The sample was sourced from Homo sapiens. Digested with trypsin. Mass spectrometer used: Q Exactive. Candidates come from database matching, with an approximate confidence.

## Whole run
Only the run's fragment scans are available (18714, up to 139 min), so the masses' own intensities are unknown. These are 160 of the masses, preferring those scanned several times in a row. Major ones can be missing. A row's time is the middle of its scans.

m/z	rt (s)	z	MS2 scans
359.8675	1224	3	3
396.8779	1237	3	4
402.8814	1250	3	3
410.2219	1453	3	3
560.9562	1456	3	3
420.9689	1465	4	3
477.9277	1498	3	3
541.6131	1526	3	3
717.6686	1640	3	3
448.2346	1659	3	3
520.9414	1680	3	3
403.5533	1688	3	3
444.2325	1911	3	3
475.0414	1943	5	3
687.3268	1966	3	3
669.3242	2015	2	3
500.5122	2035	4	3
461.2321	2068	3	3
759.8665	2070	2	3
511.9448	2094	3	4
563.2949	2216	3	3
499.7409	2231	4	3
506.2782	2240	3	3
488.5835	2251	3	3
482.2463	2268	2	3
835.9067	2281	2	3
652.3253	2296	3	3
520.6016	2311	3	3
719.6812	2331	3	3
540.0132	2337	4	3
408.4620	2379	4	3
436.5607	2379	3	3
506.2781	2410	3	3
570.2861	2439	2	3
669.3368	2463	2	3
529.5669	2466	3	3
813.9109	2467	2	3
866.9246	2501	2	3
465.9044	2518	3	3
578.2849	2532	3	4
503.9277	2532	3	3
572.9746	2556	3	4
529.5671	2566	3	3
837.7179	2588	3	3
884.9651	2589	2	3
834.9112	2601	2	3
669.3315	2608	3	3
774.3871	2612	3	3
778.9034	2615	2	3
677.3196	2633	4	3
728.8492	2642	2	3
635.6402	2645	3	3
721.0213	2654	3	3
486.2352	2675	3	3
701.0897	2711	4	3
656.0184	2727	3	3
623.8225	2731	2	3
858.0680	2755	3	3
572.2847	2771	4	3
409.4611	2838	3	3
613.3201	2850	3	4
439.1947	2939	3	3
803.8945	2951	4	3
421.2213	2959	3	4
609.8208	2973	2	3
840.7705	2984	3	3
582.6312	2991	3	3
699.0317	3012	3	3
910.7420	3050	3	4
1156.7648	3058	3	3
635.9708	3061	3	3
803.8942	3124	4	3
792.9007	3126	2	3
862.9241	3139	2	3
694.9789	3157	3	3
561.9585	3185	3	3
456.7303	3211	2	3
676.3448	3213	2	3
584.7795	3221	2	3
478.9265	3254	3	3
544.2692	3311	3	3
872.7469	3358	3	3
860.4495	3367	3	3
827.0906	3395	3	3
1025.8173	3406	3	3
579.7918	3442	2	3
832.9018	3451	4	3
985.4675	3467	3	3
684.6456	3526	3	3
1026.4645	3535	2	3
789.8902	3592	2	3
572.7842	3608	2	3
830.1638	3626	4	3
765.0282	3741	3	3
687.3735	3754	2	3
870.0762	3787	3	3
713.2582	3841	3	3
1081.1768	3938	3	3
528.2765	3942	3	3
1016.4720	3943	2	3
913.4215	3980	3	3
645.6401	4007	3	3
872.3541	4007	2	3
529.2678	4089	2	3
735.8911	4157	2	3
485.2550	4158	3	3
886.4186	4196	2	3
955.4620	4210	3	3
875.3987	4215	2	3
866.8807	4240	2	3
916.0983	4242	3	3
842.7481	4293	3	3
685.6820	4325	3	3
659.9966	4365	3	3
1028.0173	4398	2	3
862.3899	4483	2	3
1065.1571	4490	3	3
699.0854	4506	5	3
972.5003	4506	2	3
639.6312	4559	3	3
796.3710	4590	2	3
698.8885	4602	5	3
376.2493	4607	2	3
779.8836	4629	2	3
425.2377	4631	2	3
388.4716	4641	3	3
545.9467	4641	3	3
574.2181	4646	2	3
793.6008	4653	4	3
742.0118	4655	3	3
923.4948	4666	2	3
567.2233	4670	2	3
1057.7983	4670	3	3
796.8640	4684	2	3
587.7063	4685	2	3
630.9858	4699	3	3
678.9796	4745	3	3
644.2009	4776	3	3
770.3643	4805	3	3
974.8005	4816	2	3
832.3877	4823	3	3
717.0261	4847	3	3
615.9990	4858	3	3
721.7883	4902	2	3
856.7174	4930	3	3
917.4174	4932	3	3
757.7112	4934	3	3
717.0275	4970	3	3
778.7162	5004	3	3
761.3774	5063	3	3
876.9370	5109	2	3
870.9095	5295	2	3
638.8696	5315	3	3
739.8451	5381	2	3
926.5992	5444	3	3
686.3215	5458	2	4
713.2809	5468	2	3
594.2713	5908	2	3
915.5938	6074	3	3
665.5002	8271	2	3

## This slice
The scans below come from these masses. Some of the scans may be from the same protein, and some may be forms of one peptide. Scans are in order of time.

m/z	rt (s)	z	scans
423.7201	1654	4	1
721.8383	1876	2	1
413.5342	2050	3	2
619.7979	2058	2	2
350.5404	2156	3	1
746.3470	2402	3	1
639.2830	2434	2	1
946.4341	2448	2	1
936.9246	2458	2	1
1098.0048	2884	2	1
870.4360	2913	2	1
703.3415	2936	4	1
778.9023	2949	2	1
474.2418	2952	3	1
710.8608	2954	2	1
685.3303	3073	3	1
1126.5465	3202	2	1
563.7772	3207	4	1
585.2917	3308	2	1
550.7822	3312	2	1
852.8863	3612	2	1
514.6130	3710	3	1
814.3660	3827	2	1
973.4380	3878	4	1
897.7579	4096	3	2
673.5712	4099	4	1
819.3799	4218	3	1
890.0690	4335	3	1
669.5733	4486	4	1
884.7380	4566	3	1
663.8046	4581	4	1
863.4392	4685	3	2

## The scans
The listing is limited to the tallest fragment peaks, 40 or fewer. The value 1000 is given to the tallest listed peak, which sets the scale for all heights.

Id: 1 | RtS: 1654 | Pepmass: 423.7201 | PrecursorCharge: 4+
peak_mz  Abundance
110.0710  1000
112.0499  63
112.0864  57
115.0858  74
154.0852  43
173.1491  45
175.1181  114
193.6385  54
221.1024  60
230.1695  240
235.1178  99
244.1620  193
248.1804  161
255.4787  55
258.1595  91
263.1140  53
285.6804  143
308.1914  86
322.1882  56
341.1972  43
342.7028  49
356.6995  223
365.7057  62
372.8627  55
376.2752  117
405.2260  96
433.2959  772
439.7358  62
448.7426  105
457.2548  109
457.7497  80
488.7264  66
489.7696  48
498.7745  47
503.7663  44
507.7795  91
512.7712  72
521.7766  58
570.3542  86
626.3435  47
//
Top candidate: [TMT6plex]-REQS[Phospho]PSQHGK[TMT6plex]
Assignment confidence: 98%
Interpreted peaks:
* 376.2752 = y1
* 433.2959 = y2
* 570.3542 = y3
* 285.6804 = y3++
* 193.6385 = b1++
* 258.1595 = b2++
* 322.1882 = b3++
* 341.1972 = y4-NH3++
* 626.3435 = b3-NH3
* 356.6995 = b4-H3PO4++
* 405.2260 = b5-H3PO4++
* 448.7426 = b6-H3PO4++
* 488.7264 = b6-H2O++
* 512.7712 = b7-H3PO4++
* 110.0710 = imm(H)
* 112.0864 = imm(R-NH3)
* 230.1695 = cleaved tag

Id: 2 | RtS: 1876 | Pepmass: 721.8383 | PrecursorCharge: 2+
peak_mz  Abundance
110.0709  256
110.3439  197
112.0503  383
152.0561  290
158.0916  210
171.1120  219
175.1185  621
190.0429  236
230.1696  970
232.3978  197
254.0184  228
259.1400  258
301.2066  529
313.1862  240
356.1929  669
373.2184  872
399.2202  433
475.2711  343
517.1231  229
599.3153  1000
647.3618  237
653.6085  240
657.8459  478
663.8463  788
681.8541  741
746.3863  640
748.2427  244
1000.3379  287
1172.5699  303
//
Top candidate: [TMT6plex]-ASSTST[Phospho]PEPTR
Assignment confidence: 70%
Close rivals: [TMT6plex]-ASSTS[Phospho]TPEPTR (15%); [TMT6plex]-ASST[Phospho]STPEPTR (10%)
The peaks do not settle the modification site.
Interpreted peaks for the first candidate:
* 175.1185 = y1
* 373.2184 = y3
* 599.3153 = y5
* 301.2066 = b1
* 475.2711 = b3
* 158.0916 = y1-NH3
* 259.1400 = y2-NH3
* 356.1929 = y3-NH3
* 746.3863 = b6-H3PO4
* 230.1696 = cleaved tag

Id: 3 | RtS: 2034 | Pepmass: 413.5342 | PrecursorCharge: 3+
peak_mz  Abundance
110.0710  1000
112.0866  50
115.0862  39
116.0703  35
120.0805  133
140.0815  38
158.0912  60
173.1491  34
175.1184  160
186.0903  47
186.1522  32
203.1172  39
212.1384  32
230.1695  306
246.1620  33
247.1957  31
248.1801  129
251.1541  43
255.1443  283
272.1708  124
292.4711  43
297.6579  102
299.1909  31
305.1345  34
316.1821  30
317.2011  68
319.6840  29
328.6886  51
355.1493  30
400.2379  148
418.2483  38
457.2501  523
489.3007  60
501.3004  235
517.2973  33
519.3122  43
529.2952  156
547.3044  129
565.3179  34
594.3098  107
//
Top candidate: [TMT6plex]-ST[Phospho]FHGQPR
Assignment confidence: 90%
Close rivals: [TMT6plex]-S[Phospho]TFHGQPR (5%)
The peaks do not settle the modification site.
Interpreted peaks for the first candidate:
* 175.1184 = y1
* 272.1708 = y2
* 457.2501 = y4
* 594.3098 = y5
* 297.6579 = y5++
* 317.2011 = b1
* 158.0912 = y1-NH3
* 255.1443 = y2-NH3
* 547.3044 = b3-H3PO4
* 110.0710 = imm(H)
* 112.0866 = imm(R-NH3)
* 120.0805 = imm(F)
* 230.1695 = cleaved tag

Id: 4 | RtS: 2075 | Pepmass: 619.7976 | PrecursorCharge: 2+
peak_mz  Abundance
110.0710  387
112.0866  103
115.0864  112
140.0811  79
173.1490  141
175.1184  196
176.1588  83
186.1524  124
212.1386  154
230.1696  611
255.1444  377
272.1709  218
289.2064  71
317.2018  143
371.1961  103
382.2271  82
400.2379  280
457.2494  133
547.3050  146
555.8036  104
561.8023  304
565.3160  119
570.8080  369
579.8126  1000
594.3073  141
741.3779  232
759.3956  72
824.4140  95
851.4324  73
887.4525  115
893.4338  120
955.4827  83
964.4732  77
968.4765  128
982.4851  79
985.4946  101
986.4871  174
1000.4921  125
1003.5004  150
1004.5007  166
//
Same neutral mass as scan 3, at another charge. The peaks in common include scan 3's b1, y1, y2, y4 and y5.
Top candidate: [TMT6plex]-ST[Phospho]FHGQPR
Assignment confidence: 99%
Interpreted peaks:
* 175.1184 = y1
* 272.1709 = y2
* 457.2494 = y4
* 594.3073 = y5
* 741.3779 = y6
* 371.1961 = y6++
* 317.2018 = b1
* 255.1444 = y2-NH3
* 824.4140 = y7-H3PO4
* 547.3050 = b3-H3PO4
* 289.2064 = a1
* 570.8080 = prec-H3PO4++
* 110.0710 = imm(H)
* 112.0866 = imm(R-NH3)
* 230.1696 = cleaved tag

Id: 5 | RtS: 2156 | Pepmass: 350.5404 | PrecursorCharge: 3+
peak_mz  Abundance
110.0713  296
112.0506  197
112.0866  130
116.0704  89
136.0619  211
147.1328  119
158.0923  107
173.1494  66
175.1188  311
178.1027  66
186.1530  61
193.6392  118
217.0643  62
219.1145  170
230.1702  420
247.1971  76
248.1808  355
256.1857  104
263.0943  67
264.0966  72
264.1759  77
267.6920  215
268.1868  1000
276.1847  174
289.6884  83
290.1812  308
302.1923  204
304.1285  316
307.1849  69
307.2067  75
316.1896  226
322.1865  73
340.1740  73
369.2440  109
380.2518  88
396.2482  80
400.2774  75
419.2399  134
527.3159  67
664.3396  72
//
Top candidate: [TMT6plex]-RASSPFR
Assignment confidence: 98%
Interpreted peaks:
* 175.1188 = y1
* 322.1865 = y2
* 419.2399 = y3
* 664.3396 = y6
* 193.6392 = b1++
* 316.1896 = b4++
* 158.0923 = y1-NH3
* 527.3159 = b3-NH3
* 307.1849 = b4-H2O++
* 112.0866 = imm(R-NH3)
* 230.1702 = cleaved tag

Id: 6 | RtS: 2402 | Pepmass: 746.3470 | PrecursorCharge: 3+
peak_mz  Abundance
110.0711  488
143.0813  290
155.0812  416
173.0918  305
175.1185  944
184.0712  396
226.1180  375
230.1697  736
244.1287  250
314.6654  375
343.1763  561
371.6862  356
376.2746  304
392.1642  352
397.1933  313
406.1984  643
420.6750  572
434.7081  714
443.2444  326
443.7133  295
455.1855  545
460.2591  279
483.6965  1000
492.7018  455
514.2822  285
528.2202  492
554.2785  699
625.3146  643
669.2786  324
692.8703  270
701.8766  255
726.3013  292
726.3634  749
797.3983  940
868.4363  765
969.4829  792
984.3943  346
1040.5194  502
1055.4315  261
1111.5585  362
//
Top candidate: [TMT6plex]-GSS[Phospho]AGGGGSGAAAATAATAGGQHR
Assignment confidence: 50%
Close rivals: [TMT6plex]-GS[Phospho]SAGGGGSGAAAATAATAGGQHR (50%)
The peaks do not settle the modification site.
Interpreted peaks for the first candidate:
* 175.1185 = y1
* 554.2785 = y5
* 625.3146 = y6
* 726.3634 = y7
* 797.3983 = y8
* 868.4363 = y9
* 969.4829 = y10
* 1040.5194 = y11
* 1111.5585 = y12
* 669.2786 = b5
* 726.3013 = b6
* 984.3943 = b10
* 1055.4315 = b11
* 443.2444 = b3-H3PO4
* 514.2822 = b4-H3PO4
* 143.0813 = internal AA
* 155.0812 = internal AT-H2O
* 173.0918 = internal AT
* 226.1180 = internal AAT-H2O
* 244.1287 = internal AAT
* 110.0711 = imm(H)
* 230.1697 = cleaved tag

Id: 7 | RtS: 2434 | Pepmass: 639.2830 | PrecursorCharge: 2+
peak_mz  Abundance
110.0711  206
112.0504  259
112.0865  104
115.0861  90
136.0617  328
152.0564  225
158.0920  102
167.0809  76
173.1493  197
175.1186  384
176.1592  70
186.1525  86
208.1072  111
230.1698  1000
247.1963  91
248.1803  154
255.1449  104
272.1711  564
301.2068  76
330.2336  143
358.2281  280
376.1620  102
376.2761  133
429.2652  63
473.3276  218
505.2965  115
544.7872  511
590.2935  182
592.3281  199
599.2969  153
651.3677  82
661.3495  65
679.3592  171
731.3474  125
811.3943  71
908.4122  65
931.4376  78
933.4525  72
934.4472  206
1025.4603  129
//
Top candidate: [TMT6plex]-QFSSC[Carbamidomethyl]S[Phospho]PR
Assignment confidence: 95%
Interpreted peaks:
* 175.1186 = y1
* 272.1711 = y2
* 358.2281 = b1
* 505.2965 = b2
* 592.3281 = b3
* 679.3592 = b4
* 158.0920 = y1-NH3
* 255.1449 = y2-NH3
* 661.3495 = b4-H2O
* 908.4122 = b6-H3PO4
* 330.2336 = a1
* 651.3677 = a4
* 590.2935 = prec-H3PO4++
* 112.0865 = imm(R-NH3)
* 230.1698 = cleaved tag

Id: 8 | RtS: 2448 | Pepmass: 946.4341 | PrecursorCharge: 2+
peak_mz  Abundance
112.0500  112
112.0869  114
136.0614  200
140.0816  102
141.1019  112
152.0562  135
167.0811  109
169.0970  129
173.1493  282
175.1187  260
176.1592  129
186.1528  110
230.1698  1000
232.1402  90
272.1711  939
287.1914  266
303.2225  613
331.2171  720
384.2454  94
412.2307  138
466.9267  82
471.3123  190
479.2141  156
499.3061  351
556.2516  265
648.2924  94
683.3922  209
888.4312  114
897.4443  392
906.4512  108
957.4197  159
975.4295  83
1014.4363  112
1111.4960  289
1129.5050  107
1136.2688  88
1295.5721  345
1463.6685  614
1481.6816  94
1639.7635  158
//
Top candidate: [TMT6plex]-TPAPSPGPGSC[Carbamidomethyl]GSAS[Phospho]PR
Assignment confidence: 85%
Interpreted peaks:
* 175.1187 = y1
* 272.1711 = y2
* 331.2171 = b1
* 499.3061 = b3
* 683.3922 = b5
* 412.2307 = y4-H3PO4
* 957.4197 = y10-H3PO4
* 479.2141 = y10-H3PO4++
* 1014.4363 = y11-H3PO4
* 1111.4960 = y12-H3PO4
* 556.2516 = y12-H3PO4++
* 1295.5721 = y14-H3PO4
* 648.2924 = y14-H3PO4++
* 1463.6685 = y16-H3PO4
* 303.2225 = a1
* 471.3123 = a3
* 897.4443 = prec-H3PO4++
* 141.1019 = internal PA-CO
* 169.0970 = internal PA
* 112.0869 = imm(R-NH3)
* 230.1698 = cleaved tag

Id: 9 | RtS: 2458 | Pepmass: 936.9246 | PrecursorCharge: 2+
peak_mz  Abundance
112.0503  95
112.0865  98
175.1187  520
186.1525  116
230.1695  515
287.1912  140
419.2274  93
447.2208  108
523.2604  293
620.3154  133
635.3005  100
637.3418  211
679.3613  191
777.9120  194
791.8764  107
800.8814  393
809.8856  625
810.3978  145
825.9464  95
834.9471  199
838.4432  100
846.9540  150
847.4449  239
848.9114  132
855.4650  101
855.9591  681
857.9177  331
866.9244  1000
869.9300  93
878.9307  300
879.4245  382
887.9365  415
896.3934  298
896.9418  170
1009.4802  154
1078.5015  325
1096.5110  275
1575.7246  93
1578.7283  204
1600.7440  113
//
Top candidate: [TMT6plex]-GC[Carbamidomethyl]TSSSSLS[Phospho]PPRGDR
Assignment confidence: 99%
Interpreted peaks:
* 175.1187 = y1
* 287.1912 = b1
* 447.2208 = b2
* 635.3005 = b4
* 896.3934 = b7
* 1009.4802 = b8
* 679.3613 = y6-H2O
* 1078.5015 = b9-H3PO4
* 1600.7440 = b14-H3PO4
* 800.8814 = b14-H3PO4++
* 419.2274 = a2
* 887.9365 = prec-H3PO4++
* 523.2604 = internal PPRGD
* 112.0865 = imm(R-NH3)
* 230.1695 = cleaved tag

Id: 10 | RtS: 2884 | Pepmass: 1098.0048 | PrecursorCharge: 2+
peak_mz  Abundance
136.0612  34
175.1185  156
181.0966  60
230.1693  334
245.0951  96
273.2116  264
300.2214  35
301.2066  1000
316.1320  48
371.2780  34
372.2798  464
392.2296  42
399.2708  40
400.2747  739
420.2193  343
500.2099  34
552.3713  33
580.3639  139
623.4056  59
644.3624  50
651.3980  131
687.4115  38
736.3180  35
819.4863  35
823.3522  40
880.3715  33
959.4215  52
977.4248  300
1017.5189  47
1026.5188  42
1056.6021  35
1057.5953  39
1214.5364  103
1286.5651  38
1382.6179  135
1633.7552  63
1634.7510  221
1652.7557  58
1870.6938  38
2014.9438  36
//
Top candidate: [TMT6plex]-AVPM[Oxidation]APAPAS[Phospho]PGSSNDSSAR
Assignment confidence: 99%
Interpreted peaks:
* 175.1185 = y1
* 420.2193 = y4
* 736.3180 = y7
* 823.3522 = y8
* 880.3715 = y9
* 977.4248 = y10
* 301.2066 = b1
* 400.2747 = b2
* 644.3624 = b4
* 959.4215 = y10-H2O
* 1214.5364 = y13-H3PO4
* 1382.6179 = y15-H3PO4
* 580.3639 = b4-CH4SO
* 651.3980 = b5-CH4SO
* 819.4863 = b7-CH4SO
* 273.2116 = a1
* 372.2798 = a2
* 245.0951 = internal PM[Oxidation]
* 316.1320 = internal PM[Oxidation]A
* 230.1693 = cleaved tag

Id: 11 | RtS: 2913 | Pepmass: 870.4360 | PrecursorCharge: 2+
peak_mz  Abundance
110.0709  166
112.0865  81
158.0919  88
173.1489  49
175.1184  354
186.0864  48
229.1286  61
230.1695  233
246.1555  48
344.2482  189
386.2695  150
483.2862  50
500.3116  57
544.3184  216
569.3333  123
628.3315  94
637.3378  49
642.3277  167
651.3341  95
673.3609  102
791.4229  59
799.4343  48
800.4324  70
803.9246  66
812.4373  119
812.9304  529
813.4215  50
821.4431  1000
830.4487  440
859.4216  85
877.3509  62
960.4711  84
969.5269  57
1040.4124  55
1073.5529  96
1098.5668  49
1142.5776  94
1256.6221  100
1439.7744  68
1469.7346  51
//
Top candidate: [TMT6plex]-RNS[Phospho]LTGEEGQLAR
Assignment confidence: 99%
Interpreted peaks:
* 175.1184 = y1
* 246.1555 = y2
* 544.3184 = y5
* 673.3609 = y6
* 859.4216 = y8
* 960.4711 = y9
* 1073.5529 = y10
* 386.2695 = b1
* 500.3116 = b2
* 158.0919 = y1-NH3
* 229.1286 = y2-NH3
* 1142.5776 = y11-H3PO4
* 1256.6221 = y12-H3PO4
* 483.2862 = b2-NH3
* 569.3333 = b3-H3PO4
* 969.5269 = b7-H3PO4
* 1098.5668 = b8-H3PO4
* 642.3277 = b10-H3PO4++
* 821.4431 = prec-H3PO4++
* 186.0864 = internal GQ
* 112.0865 = imm(R-NH3)
* 230.1695 = cleaved tag

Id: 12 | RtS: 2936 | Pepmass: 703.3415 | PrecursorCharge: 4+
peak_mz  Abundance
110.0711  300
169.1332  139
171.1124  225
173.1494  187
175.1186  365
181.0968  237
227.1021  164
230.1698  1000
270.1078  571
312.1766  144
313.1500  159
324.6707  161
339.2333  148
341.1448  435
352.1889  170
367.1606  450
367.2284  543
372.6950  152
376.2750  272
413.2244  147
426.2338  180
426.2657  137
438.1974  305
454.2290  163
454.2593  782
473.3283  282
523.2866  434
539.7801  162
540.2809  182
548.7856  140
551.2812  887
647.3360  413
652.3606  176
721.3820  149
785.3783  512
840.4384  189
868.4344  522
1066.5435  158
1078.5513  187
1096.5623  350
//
Top candidate: [TMT6plex]-HSPTSEPTPPGDALPPVSS[Phospho]PHTHR
Assignment confidence: 75%
Close rivals: [TMT6plex]-HSPTSEPTPPGDALPPVS[Phospho]SPHTHR (15%)
The peaks do not settle the modification site.
Interpreted peaks for the first candidate:
* 175.1186 = y1
* 312.1766 = y2
* 413.2244 = y3
* 647.3360 = y5
* 367.2284 = b1
* 454.2593 = b2
* 652.3606 = b4
* 868.4344 = b6
* 1066.5435 = b8
* 1096.5623 = y10-H3PO4
* 548.7856 = y10-H3PO4++
* 721.3820 = b5-H2O
* 339.2333 = a1
* 426.2657 = a2
* 840.4384 = a6
* 270.1078 = internal PGD
* 341.1448 = internal PGDA
* 367.1606 = internal PPGD
* 438.1974 = internal PPGDA
* 454.2290 = internal PGDAL
* 551.2812 = internal PPGDAL
* 110.0711 = imm(H)
* 230.1698 = cleaved tag

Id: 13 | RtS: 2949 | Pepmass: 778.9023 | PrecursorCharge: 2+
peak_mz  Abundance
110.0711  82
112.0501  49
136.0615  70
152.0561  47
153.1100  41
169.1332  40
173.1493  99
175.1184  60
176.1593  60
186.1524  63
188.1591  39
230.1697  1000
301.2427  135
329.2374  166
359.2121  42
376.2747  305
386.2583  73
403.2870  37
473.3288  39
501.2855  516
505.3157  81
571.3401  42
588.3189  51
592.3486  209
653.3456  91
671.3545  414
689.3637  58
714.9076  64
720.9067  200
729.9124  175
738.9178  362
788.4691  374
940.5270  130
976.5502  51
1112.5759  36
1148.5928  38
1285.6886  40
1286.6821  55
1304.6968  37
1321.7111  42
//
Top candidate: [TMT6plex]-VGDST[Phospho]PVSEK[TMT6plex]
Assignment confidence: 98%
Interpreted peaks:
* 376.2747 = y1
* 505.3157 = y2
* 592.3486 = y3
* 788.4691 = y5
* 329.2374 = b1
* 386.2583 = b2
* 501.2855 = b3
* 588.3189 = b4
* 671.3545 = b5-H3PO4
* 301.2427 = a1
* 729.9124 = prec-H3PO4++
* 230.1697 = cleaved tag

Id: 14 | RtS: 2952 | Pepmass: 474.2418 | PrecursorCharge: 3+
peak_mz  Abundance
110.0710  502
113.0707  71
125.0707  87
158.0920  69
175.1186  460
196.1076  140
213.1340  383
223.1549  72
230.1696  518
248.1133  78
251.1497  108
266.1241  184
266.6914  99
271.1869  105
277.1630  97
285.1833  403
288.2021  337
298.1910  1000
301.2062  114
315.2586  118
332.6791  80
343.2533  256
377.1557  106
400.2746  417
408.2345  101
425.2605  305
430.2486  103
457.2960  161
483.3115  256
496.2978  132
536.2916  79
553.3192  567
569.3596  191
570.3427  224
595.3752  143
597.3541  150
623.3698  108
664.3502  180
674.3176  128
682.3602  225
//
Top candidate: [TMT6plex]-LGT[Phospho]SAEGAHLR
Assignment confidence: 70%
Close rivals: [TMT6plex]-LGTS[Phospho]AEGAHLR (30%)
The peaks do not settle the modification site.
Interpreted peaks for the first candidate:
* 175.1186 = y1
* 288.2021 = y2
* 425.2605 = y3
* 213.1340 = y3++
* 496.2978 = y4
* 553.3192 = y5
* 277.1630 = y5++
* 682.3602 = y6
* 343.2533 = b1
* 400.2746 = b2
* 158.0920 = y1-NH3
* 408.2345 = y3-NH3
* 536.2916 = y5-NH3
* 664.3502 = y6-H2O
* 332.6791 = y6-H2O++
* 483.3115 = b3-H3PO4
* 570.3427 = b4-H3PO4
* 315.2586 = a1
* 223.1549 = internal HL-CO
* 251.1497 = internal HL
* 266.1241 = internal GAH
* 110.0710 = imm(H)
* 230.1696 = cleaved tag

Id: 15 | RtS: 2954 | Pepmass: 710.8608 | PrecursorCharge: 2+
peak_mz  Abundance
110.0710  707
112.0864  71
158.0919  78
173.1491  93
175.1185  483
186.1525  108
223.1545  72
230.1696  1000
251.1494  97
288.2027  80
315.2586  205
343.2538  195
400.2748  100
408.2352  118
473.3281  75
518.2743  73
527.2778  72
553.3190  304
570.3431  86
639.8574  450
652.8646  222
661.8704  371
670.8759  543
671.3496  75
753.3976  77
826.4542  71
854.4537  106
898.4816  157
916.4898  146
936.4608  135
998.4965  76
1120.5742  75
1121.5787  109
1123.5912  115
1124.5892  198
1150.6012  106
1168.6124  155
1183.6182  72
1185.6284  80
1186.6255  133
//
Top candidate: [TMT6plex]-LGTS[Phospho]AEGAHLR
Assignment confidence: 65%
Close rivals: [TMT6plex]-LGT[Phospho]SAEGAHLR (30%)
The peaks do not settle the modification site.
Interpreted peaks for the first candidate:
* 175.1185 = y1
* 288.2027 = y2
* 553.3190 = y5
* 753.3976 = y7
* 343.2538 = b1
* 400.2748 = b2
* 158.0919 = y1-NH3
* 408.2352 = y3-NH3
* 570.3431 = b4-H3PO4
* 898.4816 = b8-H3PO4
* 518.2743 = b9-H3PO4++
* 315.2586 = a1
* 473.3281 = a3
* 661.8704 = prec-H3PO4++
* 223.1545 = internal HL-CO
* 251.1494 = internal HL
* 110.0710 = imm(H)
* 112.0864 = imm(R-NH3)
* 230.1696 = cleaved tag

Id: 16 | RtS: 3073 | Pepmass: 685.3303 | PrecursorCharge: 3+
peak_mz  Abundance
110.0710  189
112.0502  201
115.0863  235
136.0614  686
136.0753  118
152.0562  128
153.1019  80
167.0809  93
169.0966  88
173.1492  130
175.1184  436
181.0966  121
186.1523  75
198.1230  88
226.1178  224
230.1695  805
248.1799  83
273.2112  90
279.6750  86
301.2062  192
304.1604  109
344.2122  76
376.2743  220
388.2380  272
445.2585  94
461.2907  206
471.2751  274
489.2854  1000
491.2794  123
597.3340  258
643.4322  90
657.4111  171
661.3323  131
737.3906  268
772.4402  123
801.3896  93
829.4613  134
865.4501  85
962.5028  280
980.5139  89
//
Top candidate: [TMT6plex]-ASTPVSGTPQAS[Phospho]PM[Oxidation]IER
Assignment confidence: 95%
Close rivals: [TMT6plex]-ASTPVSGT[Phospho]PQASPM[Oxidation]IER (5%)
The peaks do not settle the modification site.
Interpreted peaks for the first candidate:
* 175.1184 = y1
* 304.1604 = y2
* 661.3323 = y5
* 301.2062 = b1
* 388.2380 = b2
* 489.2854 = b3
* 772.4402 = b6
* 829.4613 = b7
* 597.3340 = y5-CH4SO
* 801.3896 = y7-H3PO4
* 471.2751 = b3-H2O
* 273.2112 = a1
* 461.2907 = a3
* 230.1695 = cleaved tag

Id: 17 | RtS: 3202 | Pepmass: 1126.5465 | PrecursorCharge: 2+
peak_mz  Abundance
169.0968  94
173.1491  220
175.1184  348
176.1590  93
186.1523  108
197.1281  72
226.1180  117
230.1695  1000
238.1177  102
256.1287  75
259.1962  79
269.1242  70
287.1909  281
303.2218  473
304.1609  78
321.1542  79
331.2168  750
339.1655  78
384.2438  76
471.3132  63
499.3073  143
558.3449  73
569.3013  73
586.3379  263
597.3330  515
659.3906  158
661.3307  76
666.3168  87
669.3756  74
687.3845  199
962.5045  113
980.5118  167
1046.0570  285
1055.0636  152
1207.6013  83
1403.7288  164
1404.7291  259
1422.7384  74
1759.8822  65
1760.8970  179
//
Top candidate: [TMT6plex]-TPASTPVSGTPQAS[Phospho]PM[Oxidation]IER
Assignment confidence: 35%
Close rivals: [TMT6plex]-TPASTPVSGT[Phospho]PQASPM[Oxidation]IER (30%); [TMT6plex]-TPASTPVS[Phospho]GTPQASPM[Oxidation]IER (25%)
The peaks do not settle the modification site.
Interpreted peaks for the first candidate:
* 175.1184 = y1
* 304.1609 = y2
* 661.3307 = y5
* 331.2168 = b1
* 499.3073 = b3
* 586.3379 = b4
* 687.3845 = b5
* 597.3330 = y5-CH4SO
* 669.3756 = b5-H2O
* 303.2218 = a1
* 471.3132 = a3
* 558.3449 = a4
* 659.3906 = a5
* 238.1177 = internal PAS-H2O
* 256.1287 = internal PAS
* 230.1695 = cleaved tag

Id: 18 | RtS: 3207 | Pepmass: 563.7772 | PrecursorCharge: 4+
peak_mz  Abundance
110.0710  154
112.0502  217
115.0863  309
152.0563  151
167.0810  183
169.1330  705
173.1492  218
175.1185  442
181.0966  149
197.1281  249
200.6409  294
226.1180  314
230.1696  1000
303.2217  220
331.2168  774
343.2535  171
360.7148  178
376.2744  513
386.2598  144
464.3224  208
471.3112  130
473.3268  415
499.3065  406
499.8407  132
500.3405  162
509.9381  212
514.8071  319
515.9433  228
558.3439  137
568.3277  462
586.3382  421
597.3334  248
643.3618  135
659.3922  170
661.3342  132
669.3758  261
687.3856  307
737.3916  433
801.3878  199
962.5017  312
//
Against scan 16, the neutral mass is about 198.11 Da heavier. Recurring here: that scan's y1 and y5. Moved by the same mass: scan 16's b1 to 499.3065 (b3 here), b2 to 586.3382 (b4 here), b3 to 687.3856 (b5 here).
Top candidate: [TMT6plex]-TPASTPVSGTPQAS[Phospho]PM[Oxidation]IER
Assignment confidence: 85%
Interpreted peaks:
* 175.1185 = y1
* 661.3342 = y5
* 331.2168 = b1
* 499.3065 = b3
* 586.3382 = b4
* 687.3856 = b5
* 597.3334 = y5-CH4SO
* 801.3878 = y7-H3PO4
* 568.3277 = b4-H2O
* 669.3758 = b5-H2O
* 303.2217 = a1
* 471.3112 = a3
* 558.3439 = a4
* 659.3922 = a5
* 230.1696 = cleaved tag

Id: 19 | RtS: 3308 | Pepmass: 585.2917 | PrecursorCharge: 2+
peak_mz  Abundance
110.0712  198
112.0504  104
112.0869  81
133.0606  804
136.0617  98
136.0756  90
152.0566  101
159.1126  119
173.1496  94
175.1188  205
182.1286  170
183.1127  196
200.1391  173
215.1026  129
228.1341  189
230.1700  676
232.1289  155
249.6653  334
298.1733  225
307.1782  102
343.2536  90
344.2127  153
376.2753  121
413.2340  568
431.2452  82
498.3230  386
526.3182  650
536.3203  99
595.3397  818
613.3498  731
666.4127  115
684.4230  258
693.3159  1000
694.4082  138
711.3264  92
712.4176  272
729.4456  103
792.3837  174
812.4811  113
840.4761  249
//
Top candidate: [TMT6plex]-GGS[Phospho]ISVQVN
Assignment confidence: 99%
Interpreted peaks:
* 133.0606 = y1
* 232.1289 = y2
* 344.2127 = b2
* 711.3264 = b5
* 215.1026 = y2-NH3
* 413.2340 = b3-H3PO4
* 526.3182 = b4-H3PO4
* 613.3498 = b5-H3PO4
* 693.3159 = b5-H2O
* 712.4176 = b6-H3PO4
* 792.3837 = b6-H2O
* 840.4761 = b7-H3PO4
* 200.1391 = internal VQ-CO
* 228.1341 = internal VQ
* 230.1700 = cleaved tag

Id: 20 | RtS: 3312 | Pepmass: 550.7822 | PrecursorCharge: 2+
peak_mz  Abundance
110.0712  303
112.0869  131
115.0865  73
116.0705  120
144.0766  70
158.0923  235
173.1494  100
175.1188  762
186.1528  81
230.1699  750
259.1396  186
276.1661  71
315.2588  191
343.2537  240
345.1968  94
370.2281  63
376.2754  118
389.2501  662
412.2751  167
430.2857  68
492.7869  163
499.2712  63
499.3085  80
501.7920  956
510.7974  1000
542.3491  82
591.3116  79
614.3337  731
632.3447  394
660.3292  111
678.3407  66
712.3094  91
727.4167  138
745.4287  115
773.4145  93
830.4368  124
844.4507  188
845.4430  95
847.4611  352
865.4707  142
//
Top candidate: [TMT6plex]-LS[Phospho]SDLTR
Assignment confidence: 70%
Close rivals: [TMT6plex]-LSS[Phospho]DLTR (20%); [TMT6plex]-IS[Phospho]SDLTR (10%)
Interpreted peaks for the first candidate:
* 175.1188 = y1
* 276.1661 = y2
* 389.2501 = y3
* 591.3116 = y5
* 343.2537 = b1
* 712.3094 = b4
* 158.0923 = y1-NH3
* 259.1396 = y2-NH3
* 660.3292 = y6-H3PO4
* 412.2751 = b2-H3PO4
* 499.3085 = b3-H3PO4
* 614.3337 = b4-H3PO4
* 727.4167 = b5-H3PO4
* 315.2588 = a1
* 501.7920 = prec-H3PO4++
* 112.0869 = imm(R-NH3)
* 230.1699 = cleaved tag

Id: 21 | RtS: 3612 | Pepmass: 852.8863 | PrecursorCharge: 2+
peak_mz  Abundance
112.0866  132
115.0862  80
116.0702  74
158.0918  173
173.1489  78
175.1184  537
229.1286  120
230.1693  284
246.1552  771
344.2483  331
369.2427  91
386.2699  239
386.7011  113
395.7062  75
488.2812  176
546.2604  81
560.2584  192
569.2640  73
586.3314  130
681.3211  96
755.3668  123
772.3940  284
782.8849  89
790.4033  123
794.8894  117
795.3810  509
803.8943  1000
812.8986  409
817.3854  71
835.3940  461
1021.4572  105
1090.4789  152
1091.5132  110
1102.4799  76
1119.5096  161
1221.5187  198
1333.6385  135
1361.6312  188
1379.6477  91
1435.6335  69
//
Top candidate: [TMT6plex]-RMS[Phospho]ADMSEIEAR
Assignment confidence: 98%
Interpreted peaks:
* 175.1184 = y1
* 246.1552 = y2
* 488.2812 = y4
* 835.3940 = y7
* 1021.4572 = y9
* 386.2699 = b1
* 158.0918 = y1-NH3
* 229.1286 = y2-NH3
* 817.3854 = y7-H2O
* 1090.4789 = y10-H3PO4
* 1221.5187 = y11-H3PO4
* 586.3314 = b3-H3PO4
* 772.3940 = b5-H3PO4
* 1119.5096 = b8-H3PO4
* 560.2584 = b8-H3PO4++
* 1361.6312 = b10-H3PO4
* 681.3211 = b10-H3PO4++
* 803.8943 = prec-H3PO4++
* 112.0866 = imm(R-NH3)
* 230.1693 = cleaved tag

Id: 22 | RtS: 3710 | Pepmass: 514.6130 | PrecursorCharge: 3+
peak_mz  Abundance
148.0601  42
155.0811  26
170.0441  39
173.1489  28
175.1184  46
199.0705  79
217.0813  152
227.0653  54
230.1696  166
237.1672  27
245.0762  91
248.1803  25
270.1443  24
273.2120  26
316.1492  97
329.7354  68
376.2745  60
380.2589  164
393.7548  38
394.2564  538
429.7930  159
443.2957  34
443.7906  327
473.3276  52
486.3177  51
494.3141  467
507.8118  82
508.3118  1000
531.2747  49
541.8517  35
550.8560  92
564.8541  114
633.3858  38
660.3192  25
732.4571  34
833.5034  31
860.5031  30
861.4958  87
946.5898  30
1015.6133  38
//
Top candidate: [TMT6plex]-AK[TMT6plex]EVELVS[Phospho]E
Assignment confidence: 99%
Interpreted peaks:
* 148.0601 = y1
* 329.7354 = b2++
* 394.2564 = b3++
* 443.7906 = b4++
* 1015.6133 = b5
* 508.3118 = b5++
* 564.8541 = b6++
* 217.0813 = y2-H3PO4
* 316.1492 = y3-H3PO4
* 273.2120 = a1
* 230.1696 = cleaved tag

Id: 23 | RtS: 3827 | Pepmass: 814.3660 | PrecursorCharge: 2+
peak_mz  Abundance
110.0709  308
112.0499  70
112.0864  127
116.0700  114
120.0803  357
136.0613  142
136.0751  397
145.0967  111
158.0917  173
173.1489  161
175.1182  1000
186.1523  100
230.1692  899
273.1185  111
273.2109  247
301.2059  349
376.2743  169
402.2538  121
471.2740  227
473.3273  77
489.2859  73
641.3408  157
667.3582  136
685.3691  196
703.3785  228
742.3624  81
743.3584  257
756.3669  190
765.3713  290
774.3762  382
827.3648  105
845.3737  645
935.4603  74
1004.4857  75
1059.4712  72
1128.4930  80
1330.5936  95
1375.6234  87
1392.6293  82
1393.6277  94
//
Top candidate: [TMT6plex]-ATS[Phospho]VDYSSFADR
Assignment confidence: 85%
Close rivals: [TMT6plex]-ATSVDYS[Phospho]SFADR (15%)
The peaks do not settle the modification site.
Interpreted peaks for the first candidate:
* 175.1182 = y1
* 845.3737 = y7
* 1059.4712 = y9
* 301.2059 = b1
* 402.2538 = b2
* 158.0917 = y1-NH3
* 273.1185 = y2-NH3
* 827.3648 = y7-H2O
* 1128.4930 = y10-H3PO4
* 471.2740 = b3-H3PO4
* 685.3691 = b5-H3PO4
* 935.4603 = b7-H3PO4
* 273.2109 = a1
* 765.3713 = prec-H3PO4++
* 112.0864 = imm(R-NH3)
* 120.0803 = imm(F)
* 136.0751 = imm(Y)
* 230.1692 = cleaved tag

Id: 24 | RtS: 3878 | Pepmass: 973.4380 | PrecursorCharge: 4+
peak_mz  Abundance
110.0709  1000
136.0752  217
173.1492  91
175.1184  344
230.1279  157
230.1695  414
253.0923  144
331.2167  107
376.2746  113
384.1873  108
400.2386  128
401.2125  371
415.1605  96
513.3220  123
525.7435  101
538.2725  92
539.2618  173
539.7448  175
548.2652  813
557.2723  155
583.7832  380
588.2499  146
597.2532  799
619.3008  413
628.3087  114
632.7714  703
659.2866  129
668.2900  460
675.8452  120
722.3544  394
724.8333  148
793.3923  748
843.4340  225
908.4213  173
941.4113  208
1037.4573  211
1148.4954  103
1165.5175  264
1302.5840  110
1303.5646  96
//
Top candidate: [TMT6plex]-TS[Phospho]LSQDHDAALMQGYTASVDSTHQEDAPSHPER
Assignment confidence: 90%
Close rivals: [TMT6plex]-T[Phospho]SLSQDHDAALMQGYTASVDSTHQEDAPSHPER (5%)
The peaks do not settle the modification site.
Interpreted peaks for the first candidate:
* 175.1184 = y1
* 401.2125 = y3
* 538.2725 = y4
* 722.3544 = y6
* 793.3923 = y7
* 908.4213 = y8
* 1037.4573 = y9
* 1165.5175 = y10
* 1302.5840 = y11
* 331.2167 = b1
* 941.4113 = b6
* 539.7448 = b7++
* 597.2532 = b8++
* 632.7714 = b9++
* 668.2900 = b10++
* 724.8333 = b11++
* 384.1873 = y3-NH3
* 1148.4954 = y10-NH3
* 400.2386 = b2-H3PO4
* 513.3220 = b3-H3PO4
* 843.4340 = b6-H3PO4
* 548.2652 = b8-H3PO4++
* 588.2499 = b8-H2O++
* 583.7832 = b9-H3PO4++
* 619.3008 = b10-H3PO4++
* 659.2866 = b10-H2O++
* 675.8452 = b11-H3PO4++
* 253.0923 = internal DH
* 110.0709 = imm(H)
* 136.0752 = imm(Y)
* 230.1695 = cleaved tag

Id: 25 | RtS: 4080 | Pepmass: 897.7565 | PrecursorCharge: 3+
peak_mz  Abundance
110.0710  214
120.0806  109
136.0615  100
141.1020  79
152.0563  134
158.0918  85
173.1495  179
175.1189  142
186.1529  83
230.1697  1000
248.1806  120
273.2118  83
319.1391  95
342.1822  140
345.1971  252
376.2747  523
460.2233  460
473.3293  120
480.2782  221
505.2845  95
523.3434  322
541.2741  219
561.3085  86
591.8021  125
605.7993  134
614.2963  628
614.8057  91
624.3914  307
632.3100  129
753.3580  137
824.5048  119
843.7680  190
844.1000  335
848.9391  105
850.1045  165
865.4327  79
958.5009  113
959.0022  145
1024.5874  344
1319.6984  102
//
Top candidate: [TMT6plex]-DDAT[Phospho]PVRDEPM[Oxidation]DAESITFK[TMT6plex]
Assignment confidence: 99%
Interpreted peaks:
* 376.2747 = y1
* 523.3434 = y2
* 624.3914 = y3
* 824.5048 = y5
* 1024.5874 = y7
* 345.1971 = b1
* 460.2233 = b2
* 561.3085 = y8-H2O++
* 1319.6984 = y10-CH4SO
* 614.2963 = b4-H3PO4
* 541.2741 = b8-H3PO4++
* 605.7993 = b9-H3PO4++
* 120.0806 = imm(F)
* 230.1697 = cleaved tag

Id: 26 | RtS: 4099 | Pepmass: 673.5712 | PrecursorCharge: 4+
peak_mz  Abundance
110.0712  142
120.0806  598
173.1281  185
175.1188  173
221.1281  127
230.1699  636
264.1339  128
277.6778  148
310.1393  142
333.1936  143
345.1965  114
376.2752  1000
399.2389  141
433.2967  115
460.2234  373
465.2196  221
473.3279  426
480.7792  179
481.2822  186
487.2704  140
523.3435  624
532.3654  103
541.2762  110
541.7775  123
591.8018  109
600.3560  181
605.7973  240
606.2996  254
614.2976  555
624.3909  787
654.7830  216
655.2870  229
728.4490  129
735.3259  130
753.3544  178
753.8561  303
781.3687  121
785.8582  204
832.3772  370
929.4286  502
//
Same neutral mass as scan 25, at another charge and at about the same time. Recurring here: that scan's b1, b2, y1, y2 and y3.
Top candidate: [TMT6plex]-DDAT[Phospho]PVRDEPM[Oxidation]DAESITFK[TMT6plex]
Assignment confidence: 90%
Interpreted peaks:
* 376.2752 = y1
* 523.3435 = y2
* 624.3909 = y3
* 345.1965 = b1
* 460.2234 = b2
* 654.7830 = b9++
* 614.2976 = b4-H3PO4
* 541.2762 = b8-H3PO4++
* 605.7973 = b9-H3PO4++
* 120.0806 = imm(F)
* 230.1699 = cleaved tag
* 541.7775 = b8-H3PO4++ 13C
* 606.2996 = b9-H3PO4++ 13C
* 655.2870 = b9++ 13C

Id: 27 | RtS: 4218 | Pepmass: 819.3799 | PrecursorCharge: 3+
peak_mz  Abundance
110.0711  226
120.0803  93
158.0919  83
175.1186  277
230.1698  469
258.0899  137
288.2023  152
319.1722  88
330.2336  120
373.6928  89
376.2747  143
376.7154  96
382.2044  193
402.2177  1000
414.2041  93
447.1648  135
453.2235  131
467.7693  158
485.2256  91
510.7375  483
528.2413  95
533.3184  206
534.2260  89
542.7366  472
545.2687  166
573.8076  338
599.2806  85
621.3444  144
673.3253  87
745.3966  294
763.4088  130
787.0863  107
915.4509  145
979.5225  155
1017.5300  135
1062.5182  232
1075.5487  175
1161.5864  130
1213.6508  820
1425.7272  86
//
Top candidate: [TMT6plex]-GM[Oxidation]SQS[Phospho]HNDLVFLEQPEGSR
Assignment confidence: 70%
Close rivals: [TMT6plex]-GM[Oxidation]S[Phospho]QSHNDLVFLEQPEGSR (25%)
The peaks do not settle the modification site.
Interpreted peaks for the first candidate:
* 175.1186 = y1
* 319.1722 = y3
* 545.2687 = y5
* 673.3253 = y6
* 915.4509 = y8
* 1062.5182 = y9
* 1161.5864 = y10
* 158.0919 = y1-NH3
* 528.2413 = y5-NH3
* 485.2256 = b7-H3PO4++
* 542.7366 = b8-H3PO4++
* 599.2806 = b9-H3PO4++
* 110.0711 = imm(H)
* 120.0803 = imm(F)
* 230.1698 = cleaved tag

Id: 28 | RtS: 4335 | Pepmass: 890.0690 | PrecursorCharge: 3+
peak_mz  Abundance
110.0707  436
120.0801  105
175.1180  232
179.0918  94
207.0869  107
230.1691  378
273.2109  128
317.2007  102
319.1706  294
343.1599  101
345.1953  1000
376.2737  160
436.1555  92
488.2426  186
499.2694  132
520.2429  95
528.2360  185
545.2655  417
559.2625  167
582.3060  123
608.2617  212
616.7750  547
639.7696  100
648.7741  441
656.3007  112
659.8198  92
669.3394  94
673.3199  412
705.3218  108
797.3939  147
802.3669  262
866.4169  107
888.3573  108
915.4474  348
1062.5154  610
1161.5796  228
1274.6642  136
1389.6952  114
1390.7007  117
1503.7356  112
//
Top candidate: [TMT6plex]-DPGM[Oxidation]S[Phospho]QSHNDLVFLEQPEGSR
Assignment confidence: 65%
Close rivals: [TMT6plex]-DPGM[Oxidation]SQS[Phospho]HNDLVFLEQPEGSR (35%)
The peaks do not settle the modification site.
Interpreted peaks for the first candidate:
* 175.1180 = y1
* 319.1706 = y3
* 545.2655 = y5
* 673.3199 = y6
* 802.3669 = y7
* 915.4474 = y8
* 1062.5154 = y9
* 1161.5796 = y10
* 1274.6642 = y11
* 1389.6952 = y12
* 1503.7356 = y13
* 345.1953 = b1
* 499.2694 = b3
* 528.2360 = y5-NH3
* 656.3007 = y6-NH3
* 582.3060 = b4-CH4SO
* 648.7741 = b10-H3PO4++
* 705.3218 = b11-H3PO4++
* 317.2007 = a1
* 343.1599 = internal NDL
* 110.0707 = imm(H)
* 120.0801 = imm(F)
* 230.1691 = cleaved tag
* 1390.7007 = y12 13C

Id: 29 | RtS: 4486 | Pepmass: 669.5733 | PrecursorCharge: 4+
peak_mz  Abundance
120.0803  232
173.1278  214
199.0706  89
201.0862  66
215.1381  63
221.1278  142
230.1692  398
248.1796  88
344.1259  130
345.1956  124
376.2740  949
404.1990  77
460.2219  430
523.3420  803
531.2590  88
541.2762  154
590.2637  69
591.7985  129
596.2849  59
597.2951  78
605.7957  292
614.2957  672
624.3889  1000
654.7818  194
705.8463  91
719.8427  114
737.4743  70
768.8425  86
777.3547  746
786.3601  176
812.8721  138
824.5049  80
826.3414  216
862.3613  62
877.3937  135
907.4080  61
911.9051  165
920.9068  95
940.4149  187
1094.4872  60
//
Against scan 25, this peptide measures about 15.98 Da lighter. The peaks in common include that scan's b1, b2, y1, y2, y3 and y5.
Top candidate: [TMT6plex]-DDAT[Phospho]PVRDEPMDAESITFK[TMT6plex]
Assignment confidence: 99%
Interpreted peaks:
* 376.2740 = y1
* 523.3420 = y2
* 624.3889 = y3
* 737.4743 = y4
* 824.5049 = y5
* 345.1956 = b1
* 460.2219 = b2
* 531.2590 = b3
* 590.2637 = b8++
* 654.7818 = b9++
* 826.3414 = b12++
* 614.2957 = b4-H3PO4
* 541.2762 = b8-H3PO4++
* 605.7957 = b9-H3PO4++
* 719.8427 = b11-H3PO4++
* 777.3547 = b12-H3PO4++
* 812.8721 = b13-H3PO4++
* 877.3937 = b14-H3PO4++
* 920.9068 = b15-H3PO4++
* 201.0862 = internal AE
* 215.1381 = internal IT
* 344.1259 = internal PMD
* 597.2951 = internal PVRDE
* 120.0803 = imm(F)
* 230.1692 = cleaved tag

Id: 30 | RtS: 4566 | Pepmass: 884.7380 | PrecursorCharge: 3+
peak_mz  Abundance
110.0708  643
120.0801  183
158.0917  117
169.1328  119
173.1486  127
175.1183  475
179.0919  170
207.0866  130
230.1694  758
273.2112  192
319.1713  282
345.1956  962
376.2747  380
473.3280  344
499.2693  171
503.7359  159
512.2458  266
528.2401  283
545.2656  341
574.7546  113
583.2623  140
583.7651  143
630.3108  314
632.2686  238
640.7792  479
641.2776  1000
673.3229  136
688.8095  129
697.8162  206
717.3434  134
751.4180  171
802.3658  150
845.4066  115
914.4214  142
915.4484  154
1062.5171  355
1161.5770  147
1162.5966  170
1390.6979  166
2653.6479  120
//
Top candidate: [TMT6plex]-DPGMSQS[Phospho]HNDLVFLEQPEGSR
Assignment confidence: 99%
Interpreted peaks:
* 175.1183 = y1
* 319.1713 = y3
* 545.2656 = y5
* 673.3229 = y6
* 802.3658 = y7
* 915.4484 = y8
* 1062.5171 = y9
* 1161.5770 = y10
* 345.1956 = b1
* 499.2693 = b3
* 630.3108 = b4
* 717.3434 = b5
* 845.4066 = b6
* 158.0917 = y1-NH3
* 528.2401 = y5-NH3
* 914.4214 = b7-H3PO4
* 583.2623 = b9-H3PO4++
* 640.7792 = b10-H3PO4++
* 110.0708 = imm(H)
* 120.0801 = imm(F)
* 230.1694 = cleaved tag
* 583.7651 = b9-H3PO4++ 13C

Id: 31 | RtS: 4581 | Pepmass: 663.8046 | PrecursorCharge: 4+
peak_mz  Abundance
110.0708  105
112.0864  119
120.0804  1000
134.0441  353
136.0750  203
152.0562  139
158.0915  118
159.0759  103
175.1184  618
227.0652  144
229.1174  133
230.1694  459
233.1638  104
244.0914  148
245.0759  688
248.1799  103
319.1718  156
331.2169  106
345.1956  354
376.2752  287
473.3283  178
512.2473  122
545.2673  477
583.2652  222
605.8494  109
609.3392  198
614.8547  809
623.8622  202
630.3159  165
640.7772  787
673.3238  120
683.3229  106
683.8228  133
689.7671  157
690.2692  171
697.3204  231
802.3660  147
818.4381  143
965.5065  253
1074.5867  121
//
The same neutral mass as scan 30, at another charge and at about the same time. A modification may sit on another residue here, which would move the fragments between the two sites. Recurring here: scan 30's b1, b4, y1, y3, y5, y6 and y7.
Top candidate: [TMT6plex]-DPGMS[Phospho]QSHNDLVFLEQPEGSR
Assignment confidence: 65%
Close rivals: [TMT6plex]-DPGMSQS[Phospho]HNDLVFLEQPEGSR (35%)
The peaks do not settle the modification site.
Interpreted peaks for the first candidate:
* 175.1184 = y1
* 319.1718 = y3
* 545.2673 = y5
* 673.3238 = y6
* 802.3660 = y7
* 345.1956 = b1
* 630.3159 = b4
* 689.7671 = b10++
* 158.0915 = y1-NH3
* 583.2652 = b9-H3PO4++
* 640.7772 = b10-H3PO4++
* 697.3204 = b11-H3PO4++
* 229.1174 = internal DL
* 110.0708 = imm(H)
* 112.0864 = imm(R-NH3)
* 120.0804 = imm(F)
* 230.1694 = cleaved tag
* 690.2692 = b10++ 13C

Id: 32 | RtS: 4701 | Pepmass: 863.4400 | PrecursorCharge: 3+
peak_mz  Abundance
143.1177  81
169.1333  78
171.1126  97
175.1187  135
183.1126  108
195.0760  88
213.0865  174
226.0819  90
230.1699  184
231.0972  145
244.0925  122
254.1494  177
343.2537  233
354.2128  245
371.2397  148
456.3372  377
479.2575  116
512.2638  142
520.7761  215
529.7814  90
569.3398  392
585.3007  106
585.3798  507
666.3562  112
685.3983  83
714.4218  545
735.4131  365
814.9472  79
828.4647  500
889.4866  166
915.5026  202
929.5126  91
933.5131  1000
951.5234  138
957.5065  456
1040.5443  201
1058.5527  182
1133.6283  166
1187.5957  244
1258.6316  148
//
Top candidate: [TMT6plex]-LLEENETEAVTVPTPS[Phospho]PTPVR
Assignment confidence: 95%
Interpreted peaks:
* 175.1187 = y1
* 371.2397 = y3
* 569.3398 = y5
* 343.2537 = b1
* 456.3372 = b2
* 585.3798 = b3
* 714.4218 = b4
* 828.4647 = b5
* 957.5065 = b6
* 1058.5527 = b7
* 1187.5957 = b8
* 1258.6316 = b9
* 354.2128 = y3-NH3
* 735.4131 = y7-H3PO4
* 933.5131 = y9-H3PO4
* 1133.6283 = y11-H3PO4
* 1040.5443 = b7-H2O
* 929.5126 = a6
* 143.1177 = internal AV-CO
* 171.1126 = internal AV
* 213.0865 = internal ET-H2O
* 226.0819 = internal EN-H2O
* 231.0972 = internal ET
* 244.0925 = internal EN
* 230.1699 = cleaved tag

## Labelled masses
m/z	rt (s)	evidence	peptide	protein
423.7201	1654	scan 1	[TMT6plex]-REQS[Phospho]PSQHGK[TMT6plex]	CAMSAP1
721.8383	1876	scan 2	[TMT6plex]-ASSTST[Phospho]PEPTR (site uncertain)	ENAH
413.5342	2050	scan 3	[TMT6plex]-ST[Phospho]FHGQPR (site uncertain)	MARK3
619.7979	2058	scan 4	[TMT6plex]-ST[Phospho]FHGQPR	MARK3
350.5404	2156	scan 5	[TMT6plex]-RASSPFR	NOLC1
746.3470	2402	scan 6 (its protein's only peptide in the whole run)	[TMT6plex]-GSS[Phospho]AGGGGSGAAAATAATAGGQHR (site uncertain)	IFRD1 (rests on one peptide)
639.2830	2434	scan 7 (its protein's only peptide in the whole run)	[TMT6plex]-QFSSC[Carbamidomethyl]S[Phospho]PR	MAST2 (or a close relative) (rests on one peptide)
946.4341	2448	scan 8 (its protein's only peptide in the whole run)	[TMT6plex]-TPAPSPGPGSC[Carbamidomethyl]GSAS[Phospho]PR	DBP (rests on one peptide)
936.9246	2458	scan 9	[TMT6plex]-GC[Carbamidomethyl]TSSSSLS[Phospho]PPRGDR	RNPC3
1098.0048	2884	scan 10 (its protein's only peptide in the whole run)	[TMT6plex]-AVPM[Oxidation]APAPAS[Phospho]PGSSNDSSAR	MAP1S (rests on one peptide)
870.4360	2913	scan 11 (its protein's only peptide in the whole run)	[TMT6plex]-RNS[Phospho]LTGEEGQLAR	SGPP1 (rests on one peptide)
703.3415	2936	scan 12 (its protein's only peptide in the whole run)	[TMT6plex]-HSPTSEPTPPGDALPPVSS[Phospho]PHTHR (site uncertain)	EPS8L2 (rests on one peptide)
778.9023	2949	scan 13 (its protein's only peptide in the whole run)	[TMT6plex]-VGDST[Phospho]PVSEK[TMT6plex]	GORASP2 (rests on one peptide)
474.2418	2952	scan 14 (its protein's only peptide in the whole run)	[TMT6plex]-LGT[Phospho]SAEGAHLR (site uncertain)	RAB3GAP1 (rests on one peptide)
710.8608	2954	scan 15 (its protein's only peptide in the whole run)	[TMT6plex]-LGTS[Phospho]AEGAHLR (site uncertain)	RAB3GAP1 (rests on one peptide)
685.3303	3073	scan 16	[TMT6plex]-ASTPVSGTPQAS[Phospho]PM[Oxidation]IER (site uncertain)	BAIAP2L1
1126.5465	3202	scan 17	[TMT6plex]-TPASTPVSGTPQAS[Phospho]PM[Oxidation]IER (site uncertain)	BAIAP2L1
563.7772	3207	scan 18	[TMT6plex]-TPASTPVSGTPQAS[Phospho]PM[Oxidation]IER	BAIAP2L1
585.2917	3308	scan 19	[TMT6plex]-GGS[Phospho]ISVQVN	NOLC1
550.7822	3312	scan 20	[TMT6plex]-LS[Phospho]SDLTR (site uncertain)	RBBP6 (or a close relative)
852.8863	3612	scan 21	[TMT6plex]-RMS[Phospho]ADMSEIEAR	MAP3K7
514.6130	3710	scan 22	[TMT6plex]-AK[TMT6plex]EVELVS[Phospho]E	DKC1
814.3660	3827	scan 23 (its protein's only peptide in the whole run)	[TMT6plex]-ATS[Phospho]VDYSSFADR (site uncertain)	C2CD5 (rests on one peptide)
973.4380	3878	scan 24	[TMT6plex]-TS[Phospho]LSQDHDAALMQGYTASVDSTHQEDAPSHPER (site uncertain)	C2CD2
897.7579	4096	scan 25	[TMT6plex]-DDAT[Phospho]PVRDEPM[Oxidation]DAESITFK[TMT6plex]	RBBP6
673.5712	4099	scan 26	[TMT6plex]-DDAT[Phospho]PVRDEPM[Oxidation]DAESITFK[TMT6plex]	RBBP6
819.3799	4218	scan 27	[TMT6plex]-GM[Oxidation]SQS[Phospho]HNDLVFLEQPEGSR (site uncertain)	C2CD2
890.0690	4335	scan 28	[TMT6plex]-DPGM[Oxidation]S[Phospho]QSHNDLVFLEQPEGSR (site uncertain)	C2CD2
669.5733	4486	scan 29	[TMT6plex]-DDAT[Phospho]PVRDEPMDAESITFK[TMT6plex]	RBBP6
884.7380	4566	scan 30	[TMT6plex]-DPGMSQS[Phospho]HNDLVFLEQPEGSR	C2CD2
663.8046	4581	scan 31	[TMT6plex]-DPGMS[Phospho]QSHNDLVFLEQPEGSR (site uncertain)	C2CD2
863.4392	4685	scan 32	[TMT6plex]-LLEENETEAVTVPTPS[Phospho]PTPVR	BAIAP2L1

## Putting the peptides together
- Scans 5 and 19: 2 peptides of Nucleolar and coiled-body phosphoprotein 1 (NOLC1, Q14978). These scans cover residues 620-626 and 684-692 of its 699 residues.
- Scans 16, 17, 18 and 32: 3 peptides of BAR/IMD domain-containing adapter protein 2-like 1 (BAIAP2L1, Q9UHR4). These scans cover residues 248-266 and 399-419 of its 511 residues.
- Scans 20, 25, 26 and 29: 2 peptides of E3 ubiquitin-protein ligase RBBP6 (RBBP6, Q7Z6E9). These scans cover residues 981-999 and 1624-1630 of its 1792 residues. 1 of the peptides could also come from a close relative.
- Scans 24, 27, 28, 30 and 31: 3 peptides of C2 domain-containing protein 2 (C2CD2, Q9Y426). These scans cover residues 521-553 and 643-663 of its 696 residues.